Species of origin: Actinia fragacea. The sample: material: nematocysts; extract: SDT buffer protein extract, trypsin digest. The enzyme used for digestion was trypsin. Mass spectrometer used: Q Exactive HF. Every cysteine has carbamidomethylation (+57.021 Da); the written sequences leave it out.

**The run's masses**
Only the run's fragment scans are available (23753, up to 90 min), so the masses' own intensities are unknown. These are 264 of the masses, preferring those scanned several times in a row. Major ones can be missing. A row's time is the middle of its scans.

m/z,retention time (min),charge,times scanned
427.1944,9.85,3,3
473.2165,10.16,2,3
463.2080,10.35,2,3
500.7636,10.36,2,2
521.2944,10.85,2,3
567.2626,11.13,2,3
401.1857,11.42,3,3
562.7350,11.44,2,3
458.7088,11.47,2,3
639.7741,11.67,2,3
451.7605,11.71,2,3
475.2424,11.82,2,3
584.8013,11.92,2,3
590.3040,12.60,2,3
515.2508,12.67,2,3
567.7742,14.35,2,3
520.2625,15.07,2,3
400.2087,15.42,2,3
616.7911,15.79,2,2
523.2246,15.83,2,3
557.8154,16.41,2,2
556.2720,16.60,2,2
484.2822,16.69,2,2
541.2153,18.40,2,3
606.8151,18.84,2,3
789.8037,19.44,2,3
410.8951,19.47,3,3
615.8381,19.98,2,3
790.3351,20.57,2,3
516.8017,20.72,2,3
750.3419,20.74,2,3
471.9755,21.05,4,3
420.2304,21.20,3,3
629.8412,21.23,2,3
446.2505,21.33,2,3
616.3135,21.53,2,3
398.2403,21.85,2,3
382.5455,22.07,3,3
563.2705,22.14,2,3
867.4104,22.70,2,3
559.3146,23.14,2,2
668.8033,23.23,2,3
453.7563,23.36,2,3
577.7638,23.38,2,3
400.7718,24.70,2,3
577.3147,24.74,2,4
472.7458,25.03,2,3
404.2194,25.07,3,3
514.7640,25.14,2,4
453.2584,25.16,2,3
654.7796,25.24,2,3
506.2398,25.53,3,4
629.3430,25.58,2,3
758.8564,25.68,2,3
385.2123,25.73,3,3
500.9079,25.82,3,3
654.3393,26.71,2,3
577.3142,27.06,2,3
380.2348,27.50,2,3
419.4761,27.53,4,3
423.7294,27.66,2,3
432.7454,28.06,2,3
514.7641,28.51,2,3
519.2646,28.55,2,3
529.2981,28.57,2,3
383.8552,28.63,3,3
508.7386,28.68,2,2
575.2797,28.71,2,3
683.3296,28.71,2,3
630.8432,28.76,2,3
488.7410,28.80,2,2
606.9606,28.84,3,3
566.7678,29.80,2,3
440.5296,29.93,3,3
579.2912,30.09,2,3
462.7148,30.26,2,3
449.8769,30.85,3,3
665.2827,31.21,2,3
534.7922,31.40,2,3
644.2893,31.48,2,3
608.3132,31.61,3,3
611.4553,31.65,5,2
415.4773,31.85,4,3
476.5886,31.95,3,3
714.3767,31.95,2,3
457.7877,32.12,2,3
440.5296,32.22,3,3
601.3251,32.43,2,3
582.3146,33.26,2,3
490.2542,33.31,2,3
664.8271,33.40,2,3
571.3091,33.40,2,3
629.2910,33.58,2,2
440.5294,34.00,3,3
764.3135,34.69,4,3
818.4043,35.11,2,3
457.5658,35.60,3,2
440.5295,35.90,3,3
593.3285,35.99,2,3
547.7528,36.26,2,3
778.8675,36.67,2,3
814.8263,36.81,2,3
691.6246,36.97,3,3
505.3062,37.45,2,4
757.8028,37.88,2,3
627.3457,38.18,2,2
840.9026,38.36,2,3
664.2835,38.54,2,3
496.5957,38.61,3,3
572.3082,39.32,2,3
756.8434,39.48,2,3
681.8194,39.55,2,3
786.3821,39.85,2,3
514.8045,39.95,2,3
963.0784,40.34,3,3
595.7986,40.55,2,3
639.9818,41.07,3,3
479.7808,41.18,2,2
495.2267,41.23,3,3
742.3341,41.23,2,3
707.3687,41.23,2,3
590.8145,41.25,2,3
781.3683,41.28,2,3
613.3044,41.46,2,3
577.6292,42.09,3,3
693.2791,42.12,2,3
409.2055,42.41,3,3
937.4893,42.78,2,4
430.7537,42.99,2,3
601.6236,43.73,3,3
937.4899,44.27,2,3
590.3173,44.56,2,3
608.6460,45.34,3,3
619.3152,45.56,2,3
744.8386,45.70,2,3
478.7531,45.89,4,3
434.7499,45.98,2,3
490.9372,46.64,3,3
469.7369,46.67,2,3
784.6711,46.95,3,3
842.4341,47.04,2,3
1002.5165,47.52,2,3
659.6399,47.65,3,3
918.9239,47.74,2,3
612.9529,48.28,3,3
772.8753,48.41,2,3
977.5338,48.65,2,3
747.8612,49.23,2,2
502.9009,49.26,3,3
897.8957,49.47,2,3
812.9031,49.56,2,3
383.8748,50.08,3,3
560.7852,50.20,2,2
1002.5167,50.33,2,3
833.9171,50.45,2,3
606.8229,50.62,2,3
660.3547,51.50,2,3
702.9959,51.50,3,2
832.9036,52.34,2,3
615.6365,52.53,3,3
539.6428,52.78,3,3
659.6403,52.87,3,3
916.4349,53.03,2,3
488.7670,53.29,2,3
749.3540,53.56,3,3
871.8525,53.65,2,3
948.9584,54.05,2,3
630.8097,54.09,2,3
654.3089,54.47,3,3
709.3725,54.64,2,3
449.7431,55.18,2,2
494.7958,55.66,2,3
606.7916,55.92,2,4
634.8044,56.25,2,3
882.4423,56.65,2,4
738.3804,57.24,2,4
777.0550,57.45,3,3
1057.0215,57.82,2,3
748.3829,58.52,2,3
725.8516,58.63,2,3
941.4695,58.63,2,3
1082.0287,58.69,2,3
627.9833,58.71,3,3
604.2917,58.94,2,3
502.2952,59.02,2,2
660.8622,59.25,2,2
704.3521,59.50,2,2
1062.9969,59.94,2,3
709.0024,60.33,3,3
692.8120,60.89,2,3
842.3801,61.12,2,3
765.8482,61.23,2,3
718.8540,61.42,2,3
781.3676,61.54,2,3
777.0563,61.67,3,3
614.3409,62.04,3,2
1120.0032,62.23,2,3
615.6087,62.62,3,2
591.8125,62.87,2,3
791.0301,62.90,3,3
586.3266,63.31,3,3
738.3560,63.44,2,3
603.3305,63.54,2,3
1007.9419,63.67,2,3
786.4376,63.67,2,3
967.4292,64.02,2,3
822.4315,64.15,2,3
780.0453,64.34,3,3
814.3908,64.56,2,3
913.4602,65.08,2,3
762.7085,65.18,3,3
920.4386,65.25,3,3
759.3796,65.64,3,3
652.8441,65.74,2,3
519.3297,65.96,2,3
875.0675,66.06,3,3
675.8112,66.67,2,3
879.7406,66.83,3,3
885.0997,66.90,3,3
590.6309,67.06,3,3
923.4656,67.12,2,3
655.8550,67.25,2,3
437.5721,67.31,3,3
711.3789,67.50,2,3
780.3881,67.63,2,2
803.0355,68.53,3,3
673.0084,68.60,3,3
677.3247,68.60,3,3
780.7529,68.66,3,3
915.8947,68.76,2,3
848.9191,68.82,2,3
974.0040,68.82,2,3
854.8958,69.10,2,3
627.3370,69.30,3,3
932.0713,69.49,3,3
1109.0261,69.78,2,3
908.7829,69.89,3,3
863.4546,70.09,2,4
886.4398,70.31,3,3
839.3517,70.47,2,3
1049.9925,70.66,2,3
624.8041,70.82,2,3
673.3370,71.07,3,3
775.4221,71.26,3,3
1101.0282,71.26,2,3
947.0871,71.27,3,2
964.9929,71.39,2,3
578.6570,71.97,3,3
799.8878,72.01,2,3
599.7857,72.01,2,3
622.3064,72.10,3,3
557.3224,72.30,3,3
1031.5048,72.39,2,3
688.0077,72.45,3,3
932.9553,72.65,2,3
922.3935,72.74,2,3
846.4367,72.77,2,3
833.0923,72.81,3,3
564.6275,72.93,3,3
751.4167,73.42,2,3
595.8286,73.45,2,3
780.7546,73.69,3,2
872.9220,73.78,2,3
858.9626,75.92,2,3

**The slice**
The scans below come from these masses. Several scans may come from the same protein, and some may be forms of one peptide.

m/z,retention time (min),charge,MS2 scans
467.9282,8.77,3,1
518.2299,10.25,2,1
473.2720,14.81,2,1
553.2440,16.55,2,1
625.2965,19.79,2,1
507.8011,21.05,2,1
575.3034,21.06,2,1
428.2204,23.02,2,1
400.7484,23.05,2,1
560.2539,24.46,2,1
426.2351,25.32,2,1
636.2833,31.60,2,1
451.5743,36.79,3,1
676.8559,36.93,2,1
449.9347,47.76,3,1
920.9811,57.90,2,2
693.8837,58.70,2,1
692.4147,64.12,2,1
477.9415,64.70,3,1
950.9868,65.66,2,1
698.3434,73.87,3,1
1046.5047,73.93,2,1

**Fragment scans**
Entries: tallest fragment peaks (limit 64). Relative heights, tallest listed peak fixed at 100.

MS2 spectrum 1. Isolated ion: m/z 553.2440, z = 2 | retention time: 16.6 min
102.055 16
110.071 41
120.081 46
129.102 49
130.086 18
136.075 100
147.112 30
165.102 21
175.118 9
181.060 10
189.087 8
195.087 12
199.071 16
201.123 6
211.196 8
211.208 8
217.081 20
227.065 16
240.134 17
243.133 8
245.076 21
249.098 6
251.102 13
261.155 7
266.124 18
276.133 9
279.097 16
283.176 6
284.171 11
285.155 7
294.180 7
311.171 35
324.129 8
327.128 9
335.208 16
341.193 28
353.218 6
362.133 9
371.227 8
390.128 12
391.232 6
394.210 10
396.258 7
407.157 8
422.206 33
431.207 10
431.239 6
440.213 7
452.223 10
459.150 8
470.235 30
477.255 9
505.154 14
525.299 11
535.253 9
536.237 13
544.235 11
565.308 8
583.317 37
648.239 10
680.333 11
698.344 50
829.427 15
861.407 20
Ions assigned: a1 102.055, H immonium 110.071, y1-H2O 129.102, y1-NH3 130.086, Y immonium 136.075, y1 147.112, internal-GH 195.087, a2 217.081, b2-H2O 227.065, internal-LE 243.133, b2 245.076, internal-DY-CO 251.102, internal-DY 279.097, y2 284.171, internal-EGH 324.129, y3 341.193, b3-H2O 390.128, y7-H2O++ 422.206, y7++ 431.207, y4-H2O 452.223, y4 470.235, b4-H2O 505.154, prec-H2O++ 544.235, y5-H2O 565.308, y5 583.317, y6-H2O 680.333, y6 698.344, y7 861.407
Putative peptide: EDYDLEGHK, probability 0.99
Protein: Lamin-A-like isoform X2 (LOC116306100, A0A6P8IXY5, Actinia tenebrosa)

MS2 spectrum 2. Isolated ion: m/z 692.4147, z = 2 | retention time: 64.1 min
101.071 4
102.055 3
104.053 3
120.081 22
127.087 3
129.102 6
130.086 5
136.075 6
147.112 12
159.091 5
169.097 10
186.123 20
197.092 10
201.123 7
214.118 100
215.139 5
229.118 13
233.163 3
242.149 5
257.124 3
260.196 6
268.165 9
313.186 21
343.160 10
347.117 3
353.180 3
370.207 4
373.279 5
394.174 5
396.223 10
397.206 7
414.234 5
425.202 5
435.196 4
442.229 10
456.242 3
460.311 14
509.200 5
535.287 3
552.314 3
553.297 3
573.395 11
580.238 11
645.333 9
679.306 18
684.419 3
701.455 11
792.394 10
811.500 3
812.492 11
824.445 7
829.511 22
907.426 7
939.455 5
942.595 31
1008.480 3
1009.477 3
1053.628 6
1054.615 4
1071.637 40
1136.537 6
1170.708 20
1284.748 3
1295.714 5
Ions assigned: Q immonium 101.071, E immonium 102.055, y1-H2O 129.102, y1-NH3 130.086, y1 147.112, a2 186.123, b2-NH3 197.092, internal-LS 201.123, b2 214.118, internal-VE 229.118, internal-IQ 242.149, internal-QQ 257.124, y2 260.196, b3 313.186, internal-NVE 343.160, internal-IQQ 370.207, y3 373.279, a4 414.234, b4-NH3 425.202, b4 442.229, internal-NVEI 456.242, y4 460.311, y5 573.395, y6 701.455, y7-H2O 811.500, y7-NH3 812.492, y7 829.511, y8 942.595, y9-H2O 1053.628, y9-NH3 1054.615, y9 1071.637, y10 1170.708, y11 1284.748
Putative peptide: VNVEIQQLSLLK, probability 0.99
Protein: Serine/threonine protein phosphatase 2A regulatory subunit (LOC116288369, A0A6P8HEK3, Actinia tenebrosa)

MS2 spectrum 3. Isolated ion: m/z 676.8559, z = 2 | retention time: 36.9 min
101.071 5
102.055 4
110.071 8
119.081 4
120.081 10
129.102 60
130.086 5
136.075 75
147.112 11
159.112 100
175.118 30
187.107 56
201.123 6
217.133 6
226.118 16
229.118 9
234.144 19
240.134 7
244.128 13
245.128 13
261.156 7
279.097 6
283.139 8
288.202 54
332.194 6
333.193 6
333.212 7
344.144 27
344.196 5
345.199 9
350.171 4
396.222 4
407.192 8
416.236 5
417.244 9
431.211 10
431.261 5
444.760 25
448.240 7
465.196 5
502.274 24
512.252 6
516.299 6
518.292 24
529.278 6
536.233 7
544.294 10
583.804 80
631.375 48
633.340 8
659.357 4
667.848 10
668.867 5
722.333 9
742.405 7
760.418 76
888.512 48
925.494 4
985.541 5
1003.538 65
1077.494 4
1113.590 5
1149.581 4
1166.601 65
Ions assigned: E immonium 102.055, Y immonium 136.075, a2 159.112, y1 175.118, b2 187.107, internal-DK 244.128, internal-YD 279.097, y2 288.202, b3 350.171, internal-YDK 407.192, y3 417.244, y7++ 444.760, b4 465.196, y8++ 502.274, y4 518.292, internal-YDKE 536.233, y9++ 583.804, y5 631.375, y10++ 633.340, prec-H2O++ 667.848, b6 722.333, y6-H2O 742.405, y6 760.418, y7 888.512, y8 1003.538, y9-NH3 1149.581, y9 1166.601
Putative peptide: SVYDKELTEIR, probability 0.99
Protein: Lamin-A-like isoform X2 (LOC116306100, A0A6P8IXY5, Actinia tenebrosa)

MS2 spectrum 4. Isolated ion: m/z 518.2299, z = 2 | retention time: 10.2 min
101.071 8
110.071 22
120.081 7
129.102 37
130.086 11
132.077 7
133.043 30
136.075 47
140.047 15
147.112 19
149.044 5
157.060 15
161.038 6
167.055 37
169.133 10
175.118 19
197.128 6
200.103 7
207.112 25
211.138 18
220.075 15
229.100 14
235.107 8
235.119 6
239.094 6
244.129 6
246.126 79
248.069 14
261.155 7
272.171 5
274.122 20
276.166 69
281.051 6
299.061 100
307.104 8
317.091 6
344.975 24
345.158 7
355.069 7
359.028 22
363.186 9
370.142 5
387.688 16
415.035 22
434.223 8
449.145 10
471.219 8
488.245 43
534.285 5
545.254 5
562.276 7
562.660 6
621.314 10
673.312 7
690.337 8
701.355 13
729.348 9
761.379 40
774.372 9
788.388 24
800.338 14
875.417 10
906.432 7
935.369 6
Ions assigned: a1 133.043, y1 175.118, a2 220.075, b2 248.069, y2 276.166, a3 307.104, b3-H2O 317.091, b4 449.145, y4-NH3 471.219, y4 488.245, y6 701.355, y7 788.388, y8 875.417
Putative peptide: CSSNVPDTR, probability 0.99
Protein: A disintegrin and metalloproteinase with thrombospondin motifs 16-like (LOC116307800, A0A6P8J221, Actinia tenebrosa)
Further peaks fit a co-eluting peptide: CLAQQASEK/2 at m/z 517.75, with y1 147.112, b2 274.122, b3 345.158, y3 363.186, y4 434.223, y6 690.337, y7 761.379

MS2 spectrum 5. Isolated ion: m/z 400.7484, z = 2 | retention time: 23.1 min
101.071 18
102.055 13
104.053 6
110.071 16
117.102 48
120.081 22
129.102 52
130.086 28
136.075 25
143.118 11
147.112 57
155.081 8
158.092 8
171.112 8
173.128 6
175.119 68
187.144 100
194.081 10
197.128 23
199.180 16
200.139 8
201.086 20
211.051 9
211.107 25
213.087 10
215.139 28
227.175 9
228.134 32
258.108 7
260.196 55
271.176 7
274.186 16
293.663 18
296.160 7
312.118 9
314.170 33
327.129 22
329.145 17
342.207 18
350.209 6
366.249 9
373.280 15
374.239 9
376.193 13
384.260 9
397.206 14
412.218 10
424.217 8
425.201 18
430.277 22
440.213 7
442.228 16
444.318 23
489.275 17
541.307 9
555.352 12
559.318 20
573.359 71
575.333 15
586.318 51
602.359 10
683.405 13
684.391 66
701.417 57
Ions assigned: Q immonium 101.071, E immonium 102.055, y1-H2O 129.102, y1-NH3 130.086, y1 147.112, a2 200.139, b2-NH3 211.107, b2 228.134, y2 260.196, internal-EAL-H2O 296.160, internal-EAL 314.170, internal-QEA 329.145, y6-H2O++ 342.207, y3 373.280, internal-QEAL 442.228, y4 444.318, y5-H2O 555.352, y5 573.359, y6-H2O 683.405, y6-NH3 684.391, y6 701.417
Putative peptide: VQEALLK, probability 0.99
Protein: Hypoxia up-regulated protein 1 (LOC116287920, A0A6P8H4W9, Actinia tenebrosa)

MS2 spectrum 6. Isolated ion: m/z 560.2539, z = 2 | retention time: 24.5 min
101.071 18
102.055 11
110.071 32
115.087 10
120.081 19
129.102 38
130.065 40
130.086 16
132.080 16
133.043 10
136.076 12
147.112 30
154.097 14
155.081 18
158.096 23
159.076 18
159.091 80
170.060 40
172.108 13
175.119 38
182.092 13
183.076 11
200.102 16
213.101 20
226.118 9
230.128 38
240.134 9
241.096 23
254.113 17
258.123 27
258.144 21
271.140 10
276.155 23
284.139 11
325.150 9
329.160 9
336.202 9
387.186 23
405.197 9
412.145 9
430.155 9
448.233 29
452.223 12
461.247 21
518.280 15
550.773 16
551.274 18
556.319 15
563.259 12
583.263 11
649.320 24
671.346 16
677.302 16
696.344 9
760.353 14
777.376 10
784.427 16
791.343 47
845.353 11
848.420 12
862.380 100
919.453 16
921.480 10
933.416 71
Ions assigned: C(cam) immonium 133.043, W immonium 159.091, y1 175.119, a2 230.128, b2 258.123, b3 329.160, y3 448.233, y4 563.259, y5 677.302, y6 791.343, y7-NH3 845.353, y7 862.380, y8 933.416
Putative peptide: WAANNDCIR, probability 0.99
Protein: Keratinocyte proline-rich protein-like isoform X1 (LOC116291104, A0A6P8HGJ1, Actinia tenebrosa) (or a close relative)

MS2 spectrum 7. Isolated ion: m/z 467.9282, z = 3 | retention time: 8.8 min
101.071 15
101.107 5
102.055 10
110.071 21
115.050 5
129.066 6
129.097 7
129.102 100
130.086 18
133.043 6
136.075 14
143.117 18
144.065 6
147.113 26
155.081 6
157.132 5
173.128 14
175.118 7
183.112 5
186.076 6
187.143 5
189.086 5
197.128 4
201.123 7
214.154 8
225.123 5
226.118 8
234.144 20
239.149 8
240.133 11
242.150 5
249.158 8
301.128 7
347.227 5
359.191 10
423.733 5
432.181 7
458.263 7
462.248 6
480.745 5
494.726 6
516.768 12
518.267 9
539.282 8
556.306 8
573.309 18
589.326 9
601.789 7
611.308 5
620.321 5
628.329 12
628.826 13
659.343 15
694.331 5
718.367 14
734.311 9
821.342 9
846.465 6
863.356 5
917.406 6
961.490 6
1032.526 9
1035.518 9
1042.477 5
Ions assigned: Q immonium 101.071, a1 101.107, E immonium 102.055, y1-H2O 129.102, y1-NH3 130.086, y1 147.113, y2 234.144, b2-H2O 239.149, b2-NH3 240.133, y3 347.227, y7++ 423.733, y4-NH3 458.263, prec-NH3+++ 462.248, y9++ 516.768, b5-NH3 539.282, b5 556.306, y10++ 573.309, y5 589.326, b11++ 628.329, y11-NH3++ 628.826, y6 718.367, y7 846.465, y8 961.490, y9 1032.526
Putative peptide: KQLADKENQLSK, probability 0.99
Protein: Lamin-A-like isoform X2 (LOC116306100, A0A6P8IXY5, Actinia tenebrosa)

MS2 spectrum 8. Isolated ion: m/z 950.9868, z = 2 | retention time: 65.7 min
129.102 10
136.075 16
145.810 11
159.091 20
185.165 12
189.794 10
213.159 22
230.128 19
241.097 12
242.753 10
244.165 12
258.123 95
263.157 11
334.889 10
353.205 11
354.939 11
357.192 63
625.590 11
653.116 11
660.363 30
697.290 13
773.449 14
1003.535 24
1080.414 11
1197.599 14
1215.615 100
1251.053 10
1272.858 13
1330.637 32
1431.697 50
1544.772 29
Ions assigned: y1-H2O 129.102, W immonium 159.091, internal-VL-CO 185.165, internal-VL 213.159, a2 230.128, b2 258.123, b3 357.192, y8 660.363, y9 773.449, y11 1003.535, y13-H2O 1197.599, y13 1215.615, y14 1330.637, y15 1431.697, y16 1544.772
Putative peptide: WAVLTDPDETLGASGAGIK, probability 0.90
Protein: Otoferlin-like (LOC116303876, A0A6P8ISS2, Actinia tenebrosa)

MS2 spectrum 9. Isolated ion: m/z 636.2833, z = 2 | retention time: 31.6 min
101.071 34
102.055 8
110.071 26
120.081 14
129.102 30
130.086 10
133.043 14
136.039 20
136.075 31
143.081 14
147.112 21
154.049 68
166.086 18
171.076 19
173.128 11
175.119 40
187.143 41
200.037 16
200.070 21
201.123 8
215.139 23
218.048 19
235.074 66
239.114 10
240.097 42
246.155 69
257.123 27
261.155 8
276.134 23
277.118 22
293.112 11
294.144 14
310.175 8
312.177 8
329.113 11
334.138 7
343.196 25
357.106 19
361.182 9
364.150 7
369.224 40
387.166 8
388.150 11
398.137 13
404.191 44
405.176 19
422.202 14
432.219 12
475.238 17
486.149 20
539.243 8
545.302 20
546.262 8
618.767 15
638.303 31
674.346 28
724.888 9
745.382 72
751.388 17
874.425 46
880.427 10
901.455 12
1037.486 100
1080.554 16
Ions assigned: E immonium 102.055, Y immonium 136.075, b2-CH4SO 171.076, y1 175.119, b2 235.074, y2 246.155, b3-CH4SO 334.138, y3 361.182, internal-YEA 364.150, b3 398.137, y4 432.219, y5 545.302, y6 674.346, y7 745.382, y8 874.425, y9 1037.486
Putative peptide: SM(ox)YEAELADAR, probability 0.99
Protein: Lamin-A-like isoform X2 (LOC116306100, A0A6P8IXY5, Actinia tenebrosa)

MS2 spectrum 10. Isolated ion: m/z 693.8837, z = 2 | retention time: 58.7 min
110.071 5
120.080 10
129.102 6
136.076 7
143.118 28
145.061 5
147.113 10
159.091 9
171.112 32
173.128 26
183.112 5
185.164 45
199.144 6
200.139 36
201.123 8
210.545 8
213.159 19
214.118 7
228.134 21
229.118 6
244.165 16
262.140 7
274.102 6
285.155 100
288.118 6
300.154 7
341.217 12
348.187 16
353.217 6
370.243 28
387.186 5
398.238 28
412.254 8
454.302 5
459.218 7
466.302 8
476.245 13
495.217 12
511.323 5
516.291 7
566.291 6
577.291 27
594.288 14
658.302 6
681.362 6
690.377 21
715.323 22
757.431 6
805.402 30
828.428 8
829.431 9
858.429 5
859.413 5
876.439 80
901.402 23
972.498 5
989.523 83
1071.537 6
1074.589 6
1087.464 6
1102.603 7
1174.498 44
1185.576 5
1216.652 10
Ions assigned: y1-H2O 129.102, y1 147.113, a2 200.139, b2 228.134, y2 262.140, internal-NAV 285.155, a4 370.243, b4 398.238, b5 511.323, y7-H2O 858.429, y7-NH3 859.413, y7 876.439, y8-NH3 972.498, y8 989.523
Putative peptide: INAVLCEVILDK, probability 0.50
Protein: RNA helicase (LOC116290727, A0A6P8HB46, Actinia tenebrosa), if the peptide is right

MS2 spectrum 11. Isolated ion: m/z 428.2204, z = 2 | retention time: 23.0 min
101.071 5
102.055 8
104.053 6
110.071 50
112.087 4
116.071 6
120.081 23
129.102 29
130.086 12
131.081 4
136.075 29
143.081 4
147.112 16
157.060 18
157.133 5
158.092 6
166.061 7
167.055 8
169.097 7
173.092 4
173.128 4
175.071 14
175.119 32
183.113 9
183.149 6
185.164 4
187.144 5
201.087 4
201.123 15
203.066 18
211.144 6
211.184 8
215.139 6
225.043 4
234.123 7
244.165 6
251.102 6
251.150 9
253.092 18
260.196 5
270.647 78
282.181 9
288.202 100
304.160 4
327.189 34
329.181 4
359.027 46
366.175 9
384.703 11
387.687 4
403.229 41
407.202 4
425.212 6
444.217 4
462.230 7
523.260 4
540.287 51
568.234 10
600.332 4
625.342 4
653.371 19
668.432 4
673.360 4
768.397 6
Ions assigned: H immonium 110.071, R-NH3 immonium 112.087, y1-NH3 158.092, a2 175.071, y1 175.119, b2 203.066, internal-LH 251.150, internal-HD 253.092, y4++ 270.647, y2 288.202, y5++ 327.189, internal-DLH 366.175, y6++ 384.703, y3 403.229, y4-NH3 523.260, y4 540.287, b5 568.234, y5 653.371, y6 768.397
Putative peptide: SDLHDLR, probability 0.98
Protein: Lamin-A-like isoform X2 (LOC116306100, A0A6P8IXY5, Actinia tenebrosa)

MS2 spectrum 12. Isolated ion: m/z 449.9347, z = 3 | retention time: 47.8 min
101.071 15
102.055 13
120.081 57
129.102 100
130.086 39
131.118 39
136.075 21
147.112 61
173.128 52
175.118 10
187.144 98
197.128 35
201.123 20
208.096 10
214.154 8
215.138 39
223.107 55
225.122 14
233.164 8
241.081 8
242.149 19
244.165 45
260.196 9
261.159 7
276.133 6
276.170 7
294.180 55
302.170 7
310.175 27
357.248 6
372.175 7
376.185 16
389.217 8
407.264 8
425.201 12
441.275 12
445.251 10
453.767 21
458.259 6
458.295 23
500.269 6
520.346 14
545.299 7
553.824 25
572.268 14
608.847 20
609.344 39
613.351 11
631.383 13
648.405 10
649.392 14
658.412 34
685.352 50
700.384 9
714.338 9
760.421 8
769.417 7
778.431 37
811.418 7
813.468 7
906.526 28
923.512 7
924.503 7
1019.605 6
Ions assigned: Q immonium 101.071, E immonium 102.055, F immonium 120.081, y1-H2O 129.102, y1-NH3 130.086, y1 147.112, a2 214.154, b2-NH3 225.122, b2 242.149, y2-H2O 276.170, y2 294.180, internal-EEL 372.175, y3 407.264, y7-NH3++ 445.251, y7++ 453.767, internal-SLKE 458.259, internal-LKEE 500.269, y4 520.346, y9++ 553.824, y10-H2O++ 608.847, y10-NH3++ 609.344, y5-H2O 631.383, y5 649.392, y6-H2O 760.421, y6 778.431, b7-NH3 811.418, y7 906.526, b8-H2O 923.512, b8-NH3 924.503, y8 1019.605
Putative peptide: LQSLKEELIFK, probability 0.99
Protein: Lamin-A-like isoform X2 (LOC116306100, A0A6P8IXY5, Actinia tenebrosa)

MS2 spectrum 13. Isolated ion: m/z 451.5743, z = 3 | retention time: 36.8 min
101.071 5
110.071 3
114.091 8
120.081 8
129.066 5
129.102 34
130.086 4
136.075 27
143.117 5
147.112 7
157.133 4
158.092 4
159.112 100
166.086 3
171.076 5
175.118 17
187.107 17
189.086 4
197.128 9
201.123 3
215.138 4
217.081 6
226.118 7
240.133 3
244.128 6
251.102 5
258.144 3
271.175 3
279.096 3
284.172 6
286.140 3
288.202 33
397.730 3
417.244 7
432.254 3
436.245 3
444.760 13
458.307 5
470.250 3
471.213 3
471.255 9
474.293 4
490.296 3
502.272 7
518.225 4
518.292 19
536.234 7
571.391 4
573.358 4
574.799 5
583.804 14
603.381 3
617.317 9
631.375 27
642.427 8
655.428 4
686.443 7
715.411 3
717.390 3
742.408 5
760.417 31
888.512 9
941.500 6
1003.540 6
Same neutral mass as scan 3, in a different charge state and at about the same time. Shared peaks include that scan's y4, y5, y6, y7, y7++, y8, y8++ and y9++.
Ions assigned: Y immonium 136.075, y1-NH3 158.092, a2 159.112, y1 175.118, b2 187.107, internal-LT-H2O 197.128, internal-LT 215.138, internal-KE-H2O 240.133, internal-DK 244.128, internal-YD-CO 251.102, internal-KE 258.144, y2-NH3 271.175, internal-YD 279.096, y2 288.202, y3 417.244, y7-NH3++ 436.245, y7++ 444.760, y8++ 502.272, y4 518.292, internal-YDKE 536.234, y9-H2O++ 574.799, y9++ 583.804, y5 631.375, y6-H2O 742.408, y6 760.417, y7 888.512, y8 1003.540
Putative peptide: SVYDKELTEIR, probability 0.99
Protein: Lamin-A-like isoform X2 (LOC116306100, A0A6P8IXY5, Actinia tenebrosa)

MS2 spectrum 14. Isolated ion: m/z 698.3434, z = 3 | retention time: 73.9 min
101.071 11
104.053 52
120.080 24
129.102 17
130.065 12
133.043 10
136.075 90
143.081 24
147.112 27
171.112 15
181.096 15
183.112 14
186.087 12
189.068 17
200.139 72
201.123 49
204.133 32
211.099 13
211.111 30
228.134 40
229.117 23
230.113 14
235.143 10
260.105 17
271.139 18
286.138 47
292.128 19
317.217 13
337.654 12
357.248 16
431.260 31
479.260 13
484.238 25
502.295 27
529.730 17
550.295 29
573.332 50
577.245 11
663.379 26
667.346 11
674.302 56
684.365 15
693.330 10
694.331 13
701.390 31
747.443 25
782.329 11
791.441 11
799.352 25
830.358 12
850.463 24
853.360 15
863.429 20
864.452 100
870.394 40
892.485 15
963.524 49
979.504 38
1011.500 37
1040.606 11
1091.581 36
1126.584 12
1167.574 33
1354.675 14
Ions assigned: Q immonium 101.071, M immonium 104.053, y1-H2O 129.102, Y immonium 136.075, internal-AA 143.081, y1 147.112, internal-AV 171.112, internal-NA 186.087, internal-MG 189.068, a2 200.139, y2 204.133, b2-NH3 211.111, b2 228.134, internal-AMG 260.105, internal-QAA 271.139, internal-YQ 292.128, y3 317.217, y4 431.260, y5 502.295, y6 573.332, y7-NH3 684.365, y7 701.390, b8-NH3 782.329, b8 799.352, b9-NH3 853.360, y8 864.452, b9 870.394, y9 963.524, y11 1091.581
Putative peptide: NINADEAAAMGAVYQAANLGK as its M+1 isotope, probability 0.99
Protein: Hypoxia up-regulated protein 1 (LOC116287920, A0A6P8H4W9, Actinia tenebrosa)

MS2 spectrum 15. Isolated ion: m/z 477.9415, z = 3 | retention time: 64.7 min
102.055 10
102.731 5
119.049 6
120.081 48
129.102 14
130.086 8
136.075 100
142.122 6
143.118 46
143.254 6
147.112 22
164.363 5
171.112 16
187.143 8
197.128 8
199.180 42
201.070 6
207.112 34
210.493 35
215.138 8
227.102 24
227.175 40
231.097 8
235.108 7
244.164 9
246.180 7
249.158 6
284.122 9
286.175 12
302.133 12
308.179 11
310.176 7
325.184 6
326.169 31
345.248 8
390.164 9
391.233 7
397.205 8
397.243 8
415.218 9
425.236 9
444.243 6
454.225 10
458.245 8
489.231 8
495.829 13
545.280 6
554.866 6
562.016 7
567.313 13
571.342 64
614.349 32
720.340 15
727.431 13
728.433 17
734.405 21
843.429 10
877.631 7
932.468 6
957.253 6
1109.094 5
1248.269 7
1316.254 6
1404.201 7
Ions assigned: E immonium 102.055, y1-H2O 129.102, y1-NH3 130.086, Y immonium 136.075, a2 143.118, y1 147.112, b2 171.112, y2 246.180, internal-TEA-H2O 284.122, y5++ 286.175, internal-TEA 302.133, internal-PEV 326.169, y3 345.248, internal-YPE 390.164, internal-LTEA 415.218, internal-PEVV 425.236, internal-YPEV 489.231, b6-H2O 567.313, y5 571.342, y6 734.405
Putative peptide: GILTEAIYPEVVK, probability 0.99
Protein: Serine/threonine protein phosphatase 2A regulatory subunit (LOC116288369, A0A6P8HEK3, Actinia tenebrosa)

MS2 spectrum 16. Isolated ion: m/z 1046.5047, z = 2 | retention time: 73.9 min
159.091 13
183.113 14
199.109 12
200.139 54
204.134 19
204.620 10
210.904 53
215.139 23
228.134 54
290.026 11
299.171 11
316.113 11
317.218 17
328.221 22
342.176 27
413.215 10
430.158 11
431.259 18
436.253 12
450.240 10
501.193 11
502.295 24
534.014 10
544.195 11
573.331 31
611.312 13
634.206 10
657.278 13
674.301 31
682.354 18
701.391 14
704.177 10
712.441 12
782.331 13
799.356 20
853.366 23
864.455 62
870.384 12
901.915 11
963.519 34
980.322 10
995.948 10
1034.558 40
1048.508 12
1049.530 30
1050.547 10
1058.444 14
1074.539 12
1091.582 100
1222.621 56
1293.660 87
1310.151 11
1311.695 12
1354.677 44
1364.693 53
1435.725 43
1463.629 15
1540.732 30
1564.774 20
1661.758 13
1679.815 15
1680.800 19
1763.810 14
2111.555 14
Ions assigned: a2 200.139, y2 204.134, b2 228.134, internal-INA 299.171, internal-ADE 316.113, y3 317.218, b3 342.176, b4 413.215, internal-NADE 430.158, y4 431.259, y5 502.295, y6 573.331, b6 657.278, y7 701.391, b8-NH3 782.331, b8 799.356, b9-NH3 853.366, y8 864.455, b9 870.384, y9 963.519, y10 1034.558, b11 1058.444, y11 1091.582, y12 1222.621, y13 1293.660, y14 1364.693, y15 1435.725, y16 1564.774, b17 1661.758, y17 1679.815
Putative peptide: NINADEAAAMGAVYQAANLGK, probability 0.90
Protein: Hypoxia up-regulated protein 1 (LOC116287920, A0A6P8H4W9, Actinia tenebrosa)

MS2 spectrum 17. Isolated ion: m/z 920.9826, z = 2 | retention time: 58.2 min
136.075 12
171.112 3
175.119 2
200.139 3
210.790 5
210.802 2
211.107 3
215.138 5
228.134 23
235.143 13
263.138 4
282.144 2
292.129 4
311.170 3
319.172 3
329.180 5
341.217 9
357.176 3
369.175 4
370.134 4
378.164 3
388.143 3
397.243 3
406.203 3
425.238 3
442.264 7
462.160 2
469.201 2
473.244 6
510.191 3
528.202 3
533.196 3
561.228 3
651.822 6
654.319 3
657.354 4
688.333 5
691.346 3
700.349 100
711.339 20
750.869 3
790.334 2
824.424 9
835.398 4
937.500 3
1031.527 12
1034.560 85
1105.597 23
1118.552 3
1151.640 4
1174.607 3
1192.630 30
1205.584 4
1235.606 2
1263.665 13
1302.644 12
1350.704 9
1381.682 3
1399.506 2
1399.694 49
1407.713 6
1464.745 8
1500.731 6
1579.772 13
Ions assigned: y1 175.119, a2 200.139, b2-NH3 211.107, internal-IT 215.138, b2 228.134, internal-PPS 282.144, internal-NIT-H2O 311.170, y3 319.172, internal-NIT 329.180, b3 341.217, internal-PPSS 369.175, b4-NH3 425.238, b4 442.264, y5 473.244, y14++ 651.822, y8 688.333, y15-H2O++ 691.346, y15++ 700.349, y16++ 750.869, y9 835.398, y11 1031.527, y12 1118.552, b12-H2O 1192.630, y13 1205.584, y14 1302.644, b14-H2O 1350.704, y15-H2O 1381.682, y15 1399.694, y16 1500.731
Putative peptide: LNITPPSSPVFGGTPGSGR, probability 0.99
Protein: Lamin-A-like isoform X2 (LOC116306100, A0A6P8IXY5, Actinia tenebrosa)
Further peaks fit a co-eluting peptide: VYDGGSASAPLLGTFSGSR/2 at m/z 921.45, with b2 263.138, b3 378.164, y4 406.203, y6 654.319, y7 711.339, y8 824.424, y9 937.500, y10 1034.560, y11 1105.597, y13 1263.665, y15 1407.713, y16 1464.745, y17 1579.772

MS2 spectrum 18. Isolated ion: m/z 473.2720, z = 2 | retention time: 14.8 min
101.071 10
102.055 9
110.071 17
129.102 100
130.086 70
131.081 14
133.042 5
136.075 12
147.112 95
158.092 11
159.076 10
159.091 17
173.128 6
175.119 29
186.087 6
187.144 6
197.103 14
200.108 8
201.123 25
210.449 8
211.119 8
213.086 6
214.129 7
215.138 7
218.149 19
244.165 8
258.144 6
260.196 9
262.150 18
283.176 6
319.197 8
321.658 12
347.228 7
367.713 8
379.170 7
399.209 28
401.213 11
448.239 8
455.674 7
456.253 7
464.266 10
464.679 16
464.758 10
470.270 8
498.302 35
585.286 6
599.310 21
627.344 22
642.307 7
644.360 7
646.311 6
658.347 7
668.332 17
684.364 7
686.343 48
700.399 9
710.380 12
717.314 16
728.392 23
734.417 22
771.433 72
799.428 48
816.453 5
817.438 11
Ions assigned: E immonium 102.055, y1-H2O 129.102, y1-NH3 130.086, y1 147.112, y2-NH3 201.123, y2 218.149, y3 319.197, y4 448.239, prec-H2O++ 464.266, prec-NH3++ 464.758, b4 498.302, b5 627.344, a6 700.399, b6-H2O 710.380, b6 728.392, a7 771.433, b7 799.428
Putative peptide: RLLDETAK, probability 0.98
Protein: Lamin-A-like isoform X2 (LOC116306100, A0A6P8IXY5, Actinia tenebrosa)

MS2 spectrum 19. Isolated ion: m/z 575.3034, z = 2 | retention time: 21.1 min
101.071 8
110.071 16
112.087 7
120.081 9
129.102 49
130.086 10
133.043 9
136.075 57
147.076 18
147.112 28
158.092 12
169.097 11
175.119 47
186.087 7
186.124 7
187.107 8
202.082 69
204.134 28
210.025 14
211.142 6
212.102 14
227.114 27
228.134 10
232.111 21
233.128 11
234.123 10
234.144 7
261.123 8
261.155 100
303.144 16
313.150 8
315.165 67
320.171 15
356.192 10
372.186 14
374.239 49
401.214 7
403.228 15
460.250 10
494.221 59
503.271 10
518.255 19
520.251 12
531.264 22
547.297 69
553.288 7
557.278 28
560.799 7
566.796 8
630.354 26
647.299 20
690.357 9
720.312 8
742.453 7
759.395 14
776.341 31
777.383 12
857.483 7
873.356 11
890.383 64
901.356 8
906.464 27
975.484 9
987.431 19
Ions assigned: R-NH3 immonium 112.087, F immonium 120.081, y1-NH3 158.092, y1 175.119, b2-NH3 227.114, y3-NH3 356.192, y4 460.250, b4 520.251, prec-NH3++ 566.796, y6 630.354, b6 690.357, y7 759.395, b7 777.383, y8 906.464, b9 975.484
Putative peptide: SRFEGISPTR, probability 0.99
Protein: Lamin-A-like isoform X2 (LOC116306100, A0A6P8IXY5, Actinia tenebrosa)

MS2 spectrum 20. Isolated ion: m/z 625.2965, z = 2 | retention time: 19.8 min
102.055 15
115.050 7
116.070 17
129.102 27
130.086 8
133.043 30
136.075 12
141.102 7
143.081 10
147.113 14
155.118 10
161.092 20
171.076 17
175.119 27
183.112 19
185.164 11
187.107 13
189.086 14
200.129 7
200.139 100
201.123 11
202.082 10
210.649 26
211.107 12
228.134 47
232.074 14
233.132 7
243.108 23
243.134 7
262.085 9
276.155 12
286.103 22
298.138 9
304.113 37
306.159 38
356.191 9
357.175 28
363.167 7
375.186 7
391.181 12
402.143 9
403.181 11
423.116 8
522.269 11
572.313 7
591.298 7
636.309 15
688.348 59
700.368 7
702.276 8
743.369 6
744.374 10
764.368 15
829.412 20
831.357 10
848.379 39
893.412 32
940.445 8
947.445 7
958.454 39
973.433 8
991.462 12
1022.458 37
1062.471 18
Ions assigned: E immonium 102.055, y1 175.119, a2 200.139, b2-NH3 211.107, b2 228.134, b3 357.175, y4 522.269, y5-CH4SO 572.313, y5 636.309, y6-CH4SO 700.368, y6 764.368, y7-CH4SO 829.412, y7 893.412, y8-CH4SO 958.454, y8 1022.458
Putative peptide: NLEEQNSM(ox)LR, probability 0.99
Protein: Lamin-A-like isoform X2 (LOC116306100, A0A6P8IXY5, Actinia tenebrosa)

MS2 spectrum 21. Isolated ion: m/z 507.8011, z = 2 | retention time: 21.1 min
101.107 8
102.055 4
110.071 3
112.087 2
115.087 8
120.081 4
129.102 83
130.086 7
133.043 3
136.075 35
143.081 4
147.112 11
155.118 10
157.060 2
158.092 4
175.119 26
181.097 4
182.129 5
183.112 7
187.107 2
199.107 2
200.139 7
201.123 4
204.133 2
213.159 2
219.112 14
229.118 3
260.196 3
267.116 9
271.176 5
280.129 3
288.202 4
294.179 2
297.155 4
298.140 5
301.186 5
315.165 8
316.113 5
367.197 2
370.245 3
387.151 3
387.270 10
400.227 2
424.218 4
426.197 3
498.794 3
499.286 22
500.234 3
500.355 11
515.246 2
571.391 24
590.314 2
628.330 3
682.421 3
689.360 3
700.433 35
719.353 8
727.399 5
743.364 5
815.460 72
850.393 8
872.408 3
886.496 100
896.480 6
Ions assigned: a1 101.107, E immonium 102.055, R-NH3 immonium 112.087, y1-NH3 158.092, y1 175.119, b2-H2O 182.129, b2-NH3 183.112, b2 200.139, internal-IV 213.159, y2-NH3 271.176, y2 288.202, b3-H2O 297.155, b3-NH3 298.140, b3 315.165, internal-ADE 316.113, y3-NH3 370.245, internal-ADEA 387.151, y3 387.270, b4-H2O 426.197, prec-H2O++ 498.794, prec-NH3++ 499.286, y4 500.355, b5 515.246, y5 571.391, b6 628.330, y6-H2O 682.421, y6 700.433, b7 727.399, y7 815.460, y8 886.496
Putative peptide: KADEAIVLR, probability 0.99
Protein: Lamin-A-like isoform X2 (LOC116306100, A0A6P8IXY5, Actinia tenebrosa)

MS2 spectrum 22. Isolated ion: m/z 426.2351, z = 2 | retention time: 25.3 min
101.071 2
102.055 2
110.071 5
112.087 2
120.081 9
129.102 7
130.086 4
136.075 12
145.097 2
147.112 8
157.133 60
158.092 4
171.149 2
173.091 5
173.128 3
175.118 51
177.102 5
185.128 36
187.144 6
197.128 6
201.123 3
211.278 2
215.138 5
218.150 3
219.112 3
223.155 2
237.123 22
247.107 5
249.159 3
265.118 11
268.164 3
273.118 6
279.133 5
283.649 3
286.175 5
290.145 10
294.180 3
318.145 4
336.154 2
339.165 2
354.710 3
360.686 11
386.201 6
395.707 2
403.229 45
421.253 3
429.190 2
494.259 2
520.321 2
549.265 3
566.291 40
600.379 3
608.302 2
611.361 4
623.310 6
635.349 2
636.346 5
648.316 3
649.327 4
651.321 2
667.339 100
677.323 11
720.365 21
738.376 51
Ions assigned: R-NH3 immonium 112.087, Y immonium 136.075, internal-AT-CO 145.097, a2 157.133, y1-NH3 158.092, internal-AT 173.091, y1 175.118, b2 185.128, internal-TY-CO 237.123, internal-TY-H2O 247.107, internal-TY 265.118, b3-H2O 268.164, y2-NH3 273.118, y4++ 283.649, b3 286.175, y2 290.145, internal-ATY-H2O 318.145, internal-ATY 336.154, y6-H2O++ 360.686, y3-NH3 386.201, y3 403.229, y4-NH3 549.265, y4 566.291, y5-H2O 649.327, y5 667.339, y6-H2O 720.365, y6 738.376
Putative peptide: LATYIDR, probability 0.99
Protein: Lamin-A-like isoform X2 (LOC116306100, A0A6P8IXY5, Actinia tenebrosa)

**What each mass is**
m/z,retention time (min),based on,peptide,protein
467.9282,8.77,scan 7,KQLADKENQLSK,Lamin-A-like isoform X2 (A0A6P8IXY5)
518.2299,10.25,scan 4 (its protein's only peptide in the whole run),CSSNVPDTR,A disintegrin and metalloproteinase with thrombospondin motifs 16-like (A0A6P8J221) (rests on one peptide)
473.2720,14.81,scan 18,RLLDETAK,Lamin-A-like isoform X2 (A0A6P8IXY5)
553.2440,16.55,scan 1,EDYDLEGHK,Lamin-A-like isoform X2 (A0A6P8IXY5)
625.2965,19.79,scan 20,NLEEQNSM(ox)LR,Lamin-A-like isoform X2 (A0A6P8IXY5)
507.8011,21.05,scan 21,KADEAIVLR,Lamin-A-like isoform X2 (A0A6P8IXY5)
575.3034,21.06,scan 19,SRFEGISPTR,Lamin-A-like isoform X2 (A0A6P8IXY5)
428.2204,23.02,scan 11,SDLHDLR,Lamin-A-like isoform X2 (A0A6P8IXY5)
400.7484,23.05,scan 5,VQEALLK,Hypoxia up-regulated protein 1 (A0A6P8H4W9)
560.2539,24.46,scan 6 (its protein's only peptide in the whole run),WAANNDCIR,Keratinocyte proline-rich protein-like isoform X1 (A0A6P8HGJ1) (or a close relative) (rests on one peptide)
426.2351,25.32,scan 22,LATYIDR,Lamin-A-like isoform X2 (A0A6P8IXY5)
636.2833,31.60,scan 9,SM(ox)YEAELADAR,Lamin-A-like isoform X2 (A0A6P8IXY5)
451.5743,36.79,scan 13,SVYDKELTEIR,Lamin-A-like isoform X2 (A0A6P8IXY5)
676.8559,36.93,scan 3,SVYDKELTEIR,Lamin-A-like isoform X2 (A0A6P8IXY5)
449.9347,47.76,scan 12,LQSLKEELIFK,Lamin-A-like isoform X2 (A0A6P8IXY5)
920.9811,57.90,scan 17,LNITPPSSPVFGGTPGSGR,Lamin-A-like isoform X2 (A0A6P8IXY5)
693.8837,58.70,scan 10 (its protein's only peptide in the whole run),INAVLCEVILDK (uncertain),"RNA helicase (A0A6P8HB46), if the peptide is right (rests on one peptide)"
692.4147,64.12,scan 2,VNVEIQQLSLLK,Serine/threonine protein phosphatase 2A regulatory subunit (A0A6P8HEK3)
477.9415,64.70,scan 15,GILTEAIYPEVVK,Serine/threonine protein phosphatase 2A regulatory subunit (A0A6P8HEK3)
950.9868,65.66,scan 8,WAVLTDPDETLGASGAGIK,Otoferlin-like (A0A6P8ISS2)
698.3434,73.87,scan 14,NINADEAAAMGAVYQAANLGK as its M+1 isotope,Hypoxia up-regulated protein 1 (A0A6P8H4W9)
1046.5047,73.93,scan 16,NINADEAAAMGAVYQAANLGK,Hypoxia up-regulated protein 1 (A0A6P8H4W9)

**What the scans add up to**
- Scans 1, 3, 7, 9, 11, 12, 13, 17, 18, 19, 20, 21 and 22: 12 peptides of Lamin-A-like isoform X2 (LOC116306100, A0A6P8IXY5, Actinia tenebrosa). These scans cover residues 21-30, 47-53, 56-65, 84-102, 144-155, 202-212, 214-224, 258-266, 329-335, 341-349 and 395-413 of its 573 residues.
- Scans 2 and 15: 2 peptides of Serine/threonine protein phosphatase 2A regulatory subunit (LOC116288369, A0A6P8HEK3, Actinia tenebrosa). These scans cover residues 56-67 and 120-132 of its 519 residues.
- Scans 5, 14 and 16: 2 peptides of Hypoxia up-regulated protein 1 (LOC116287920, A0A6P8H4W9, Actinia tenebrosa). These scans cover residues 192-198 and 208-228 of its 850 residues.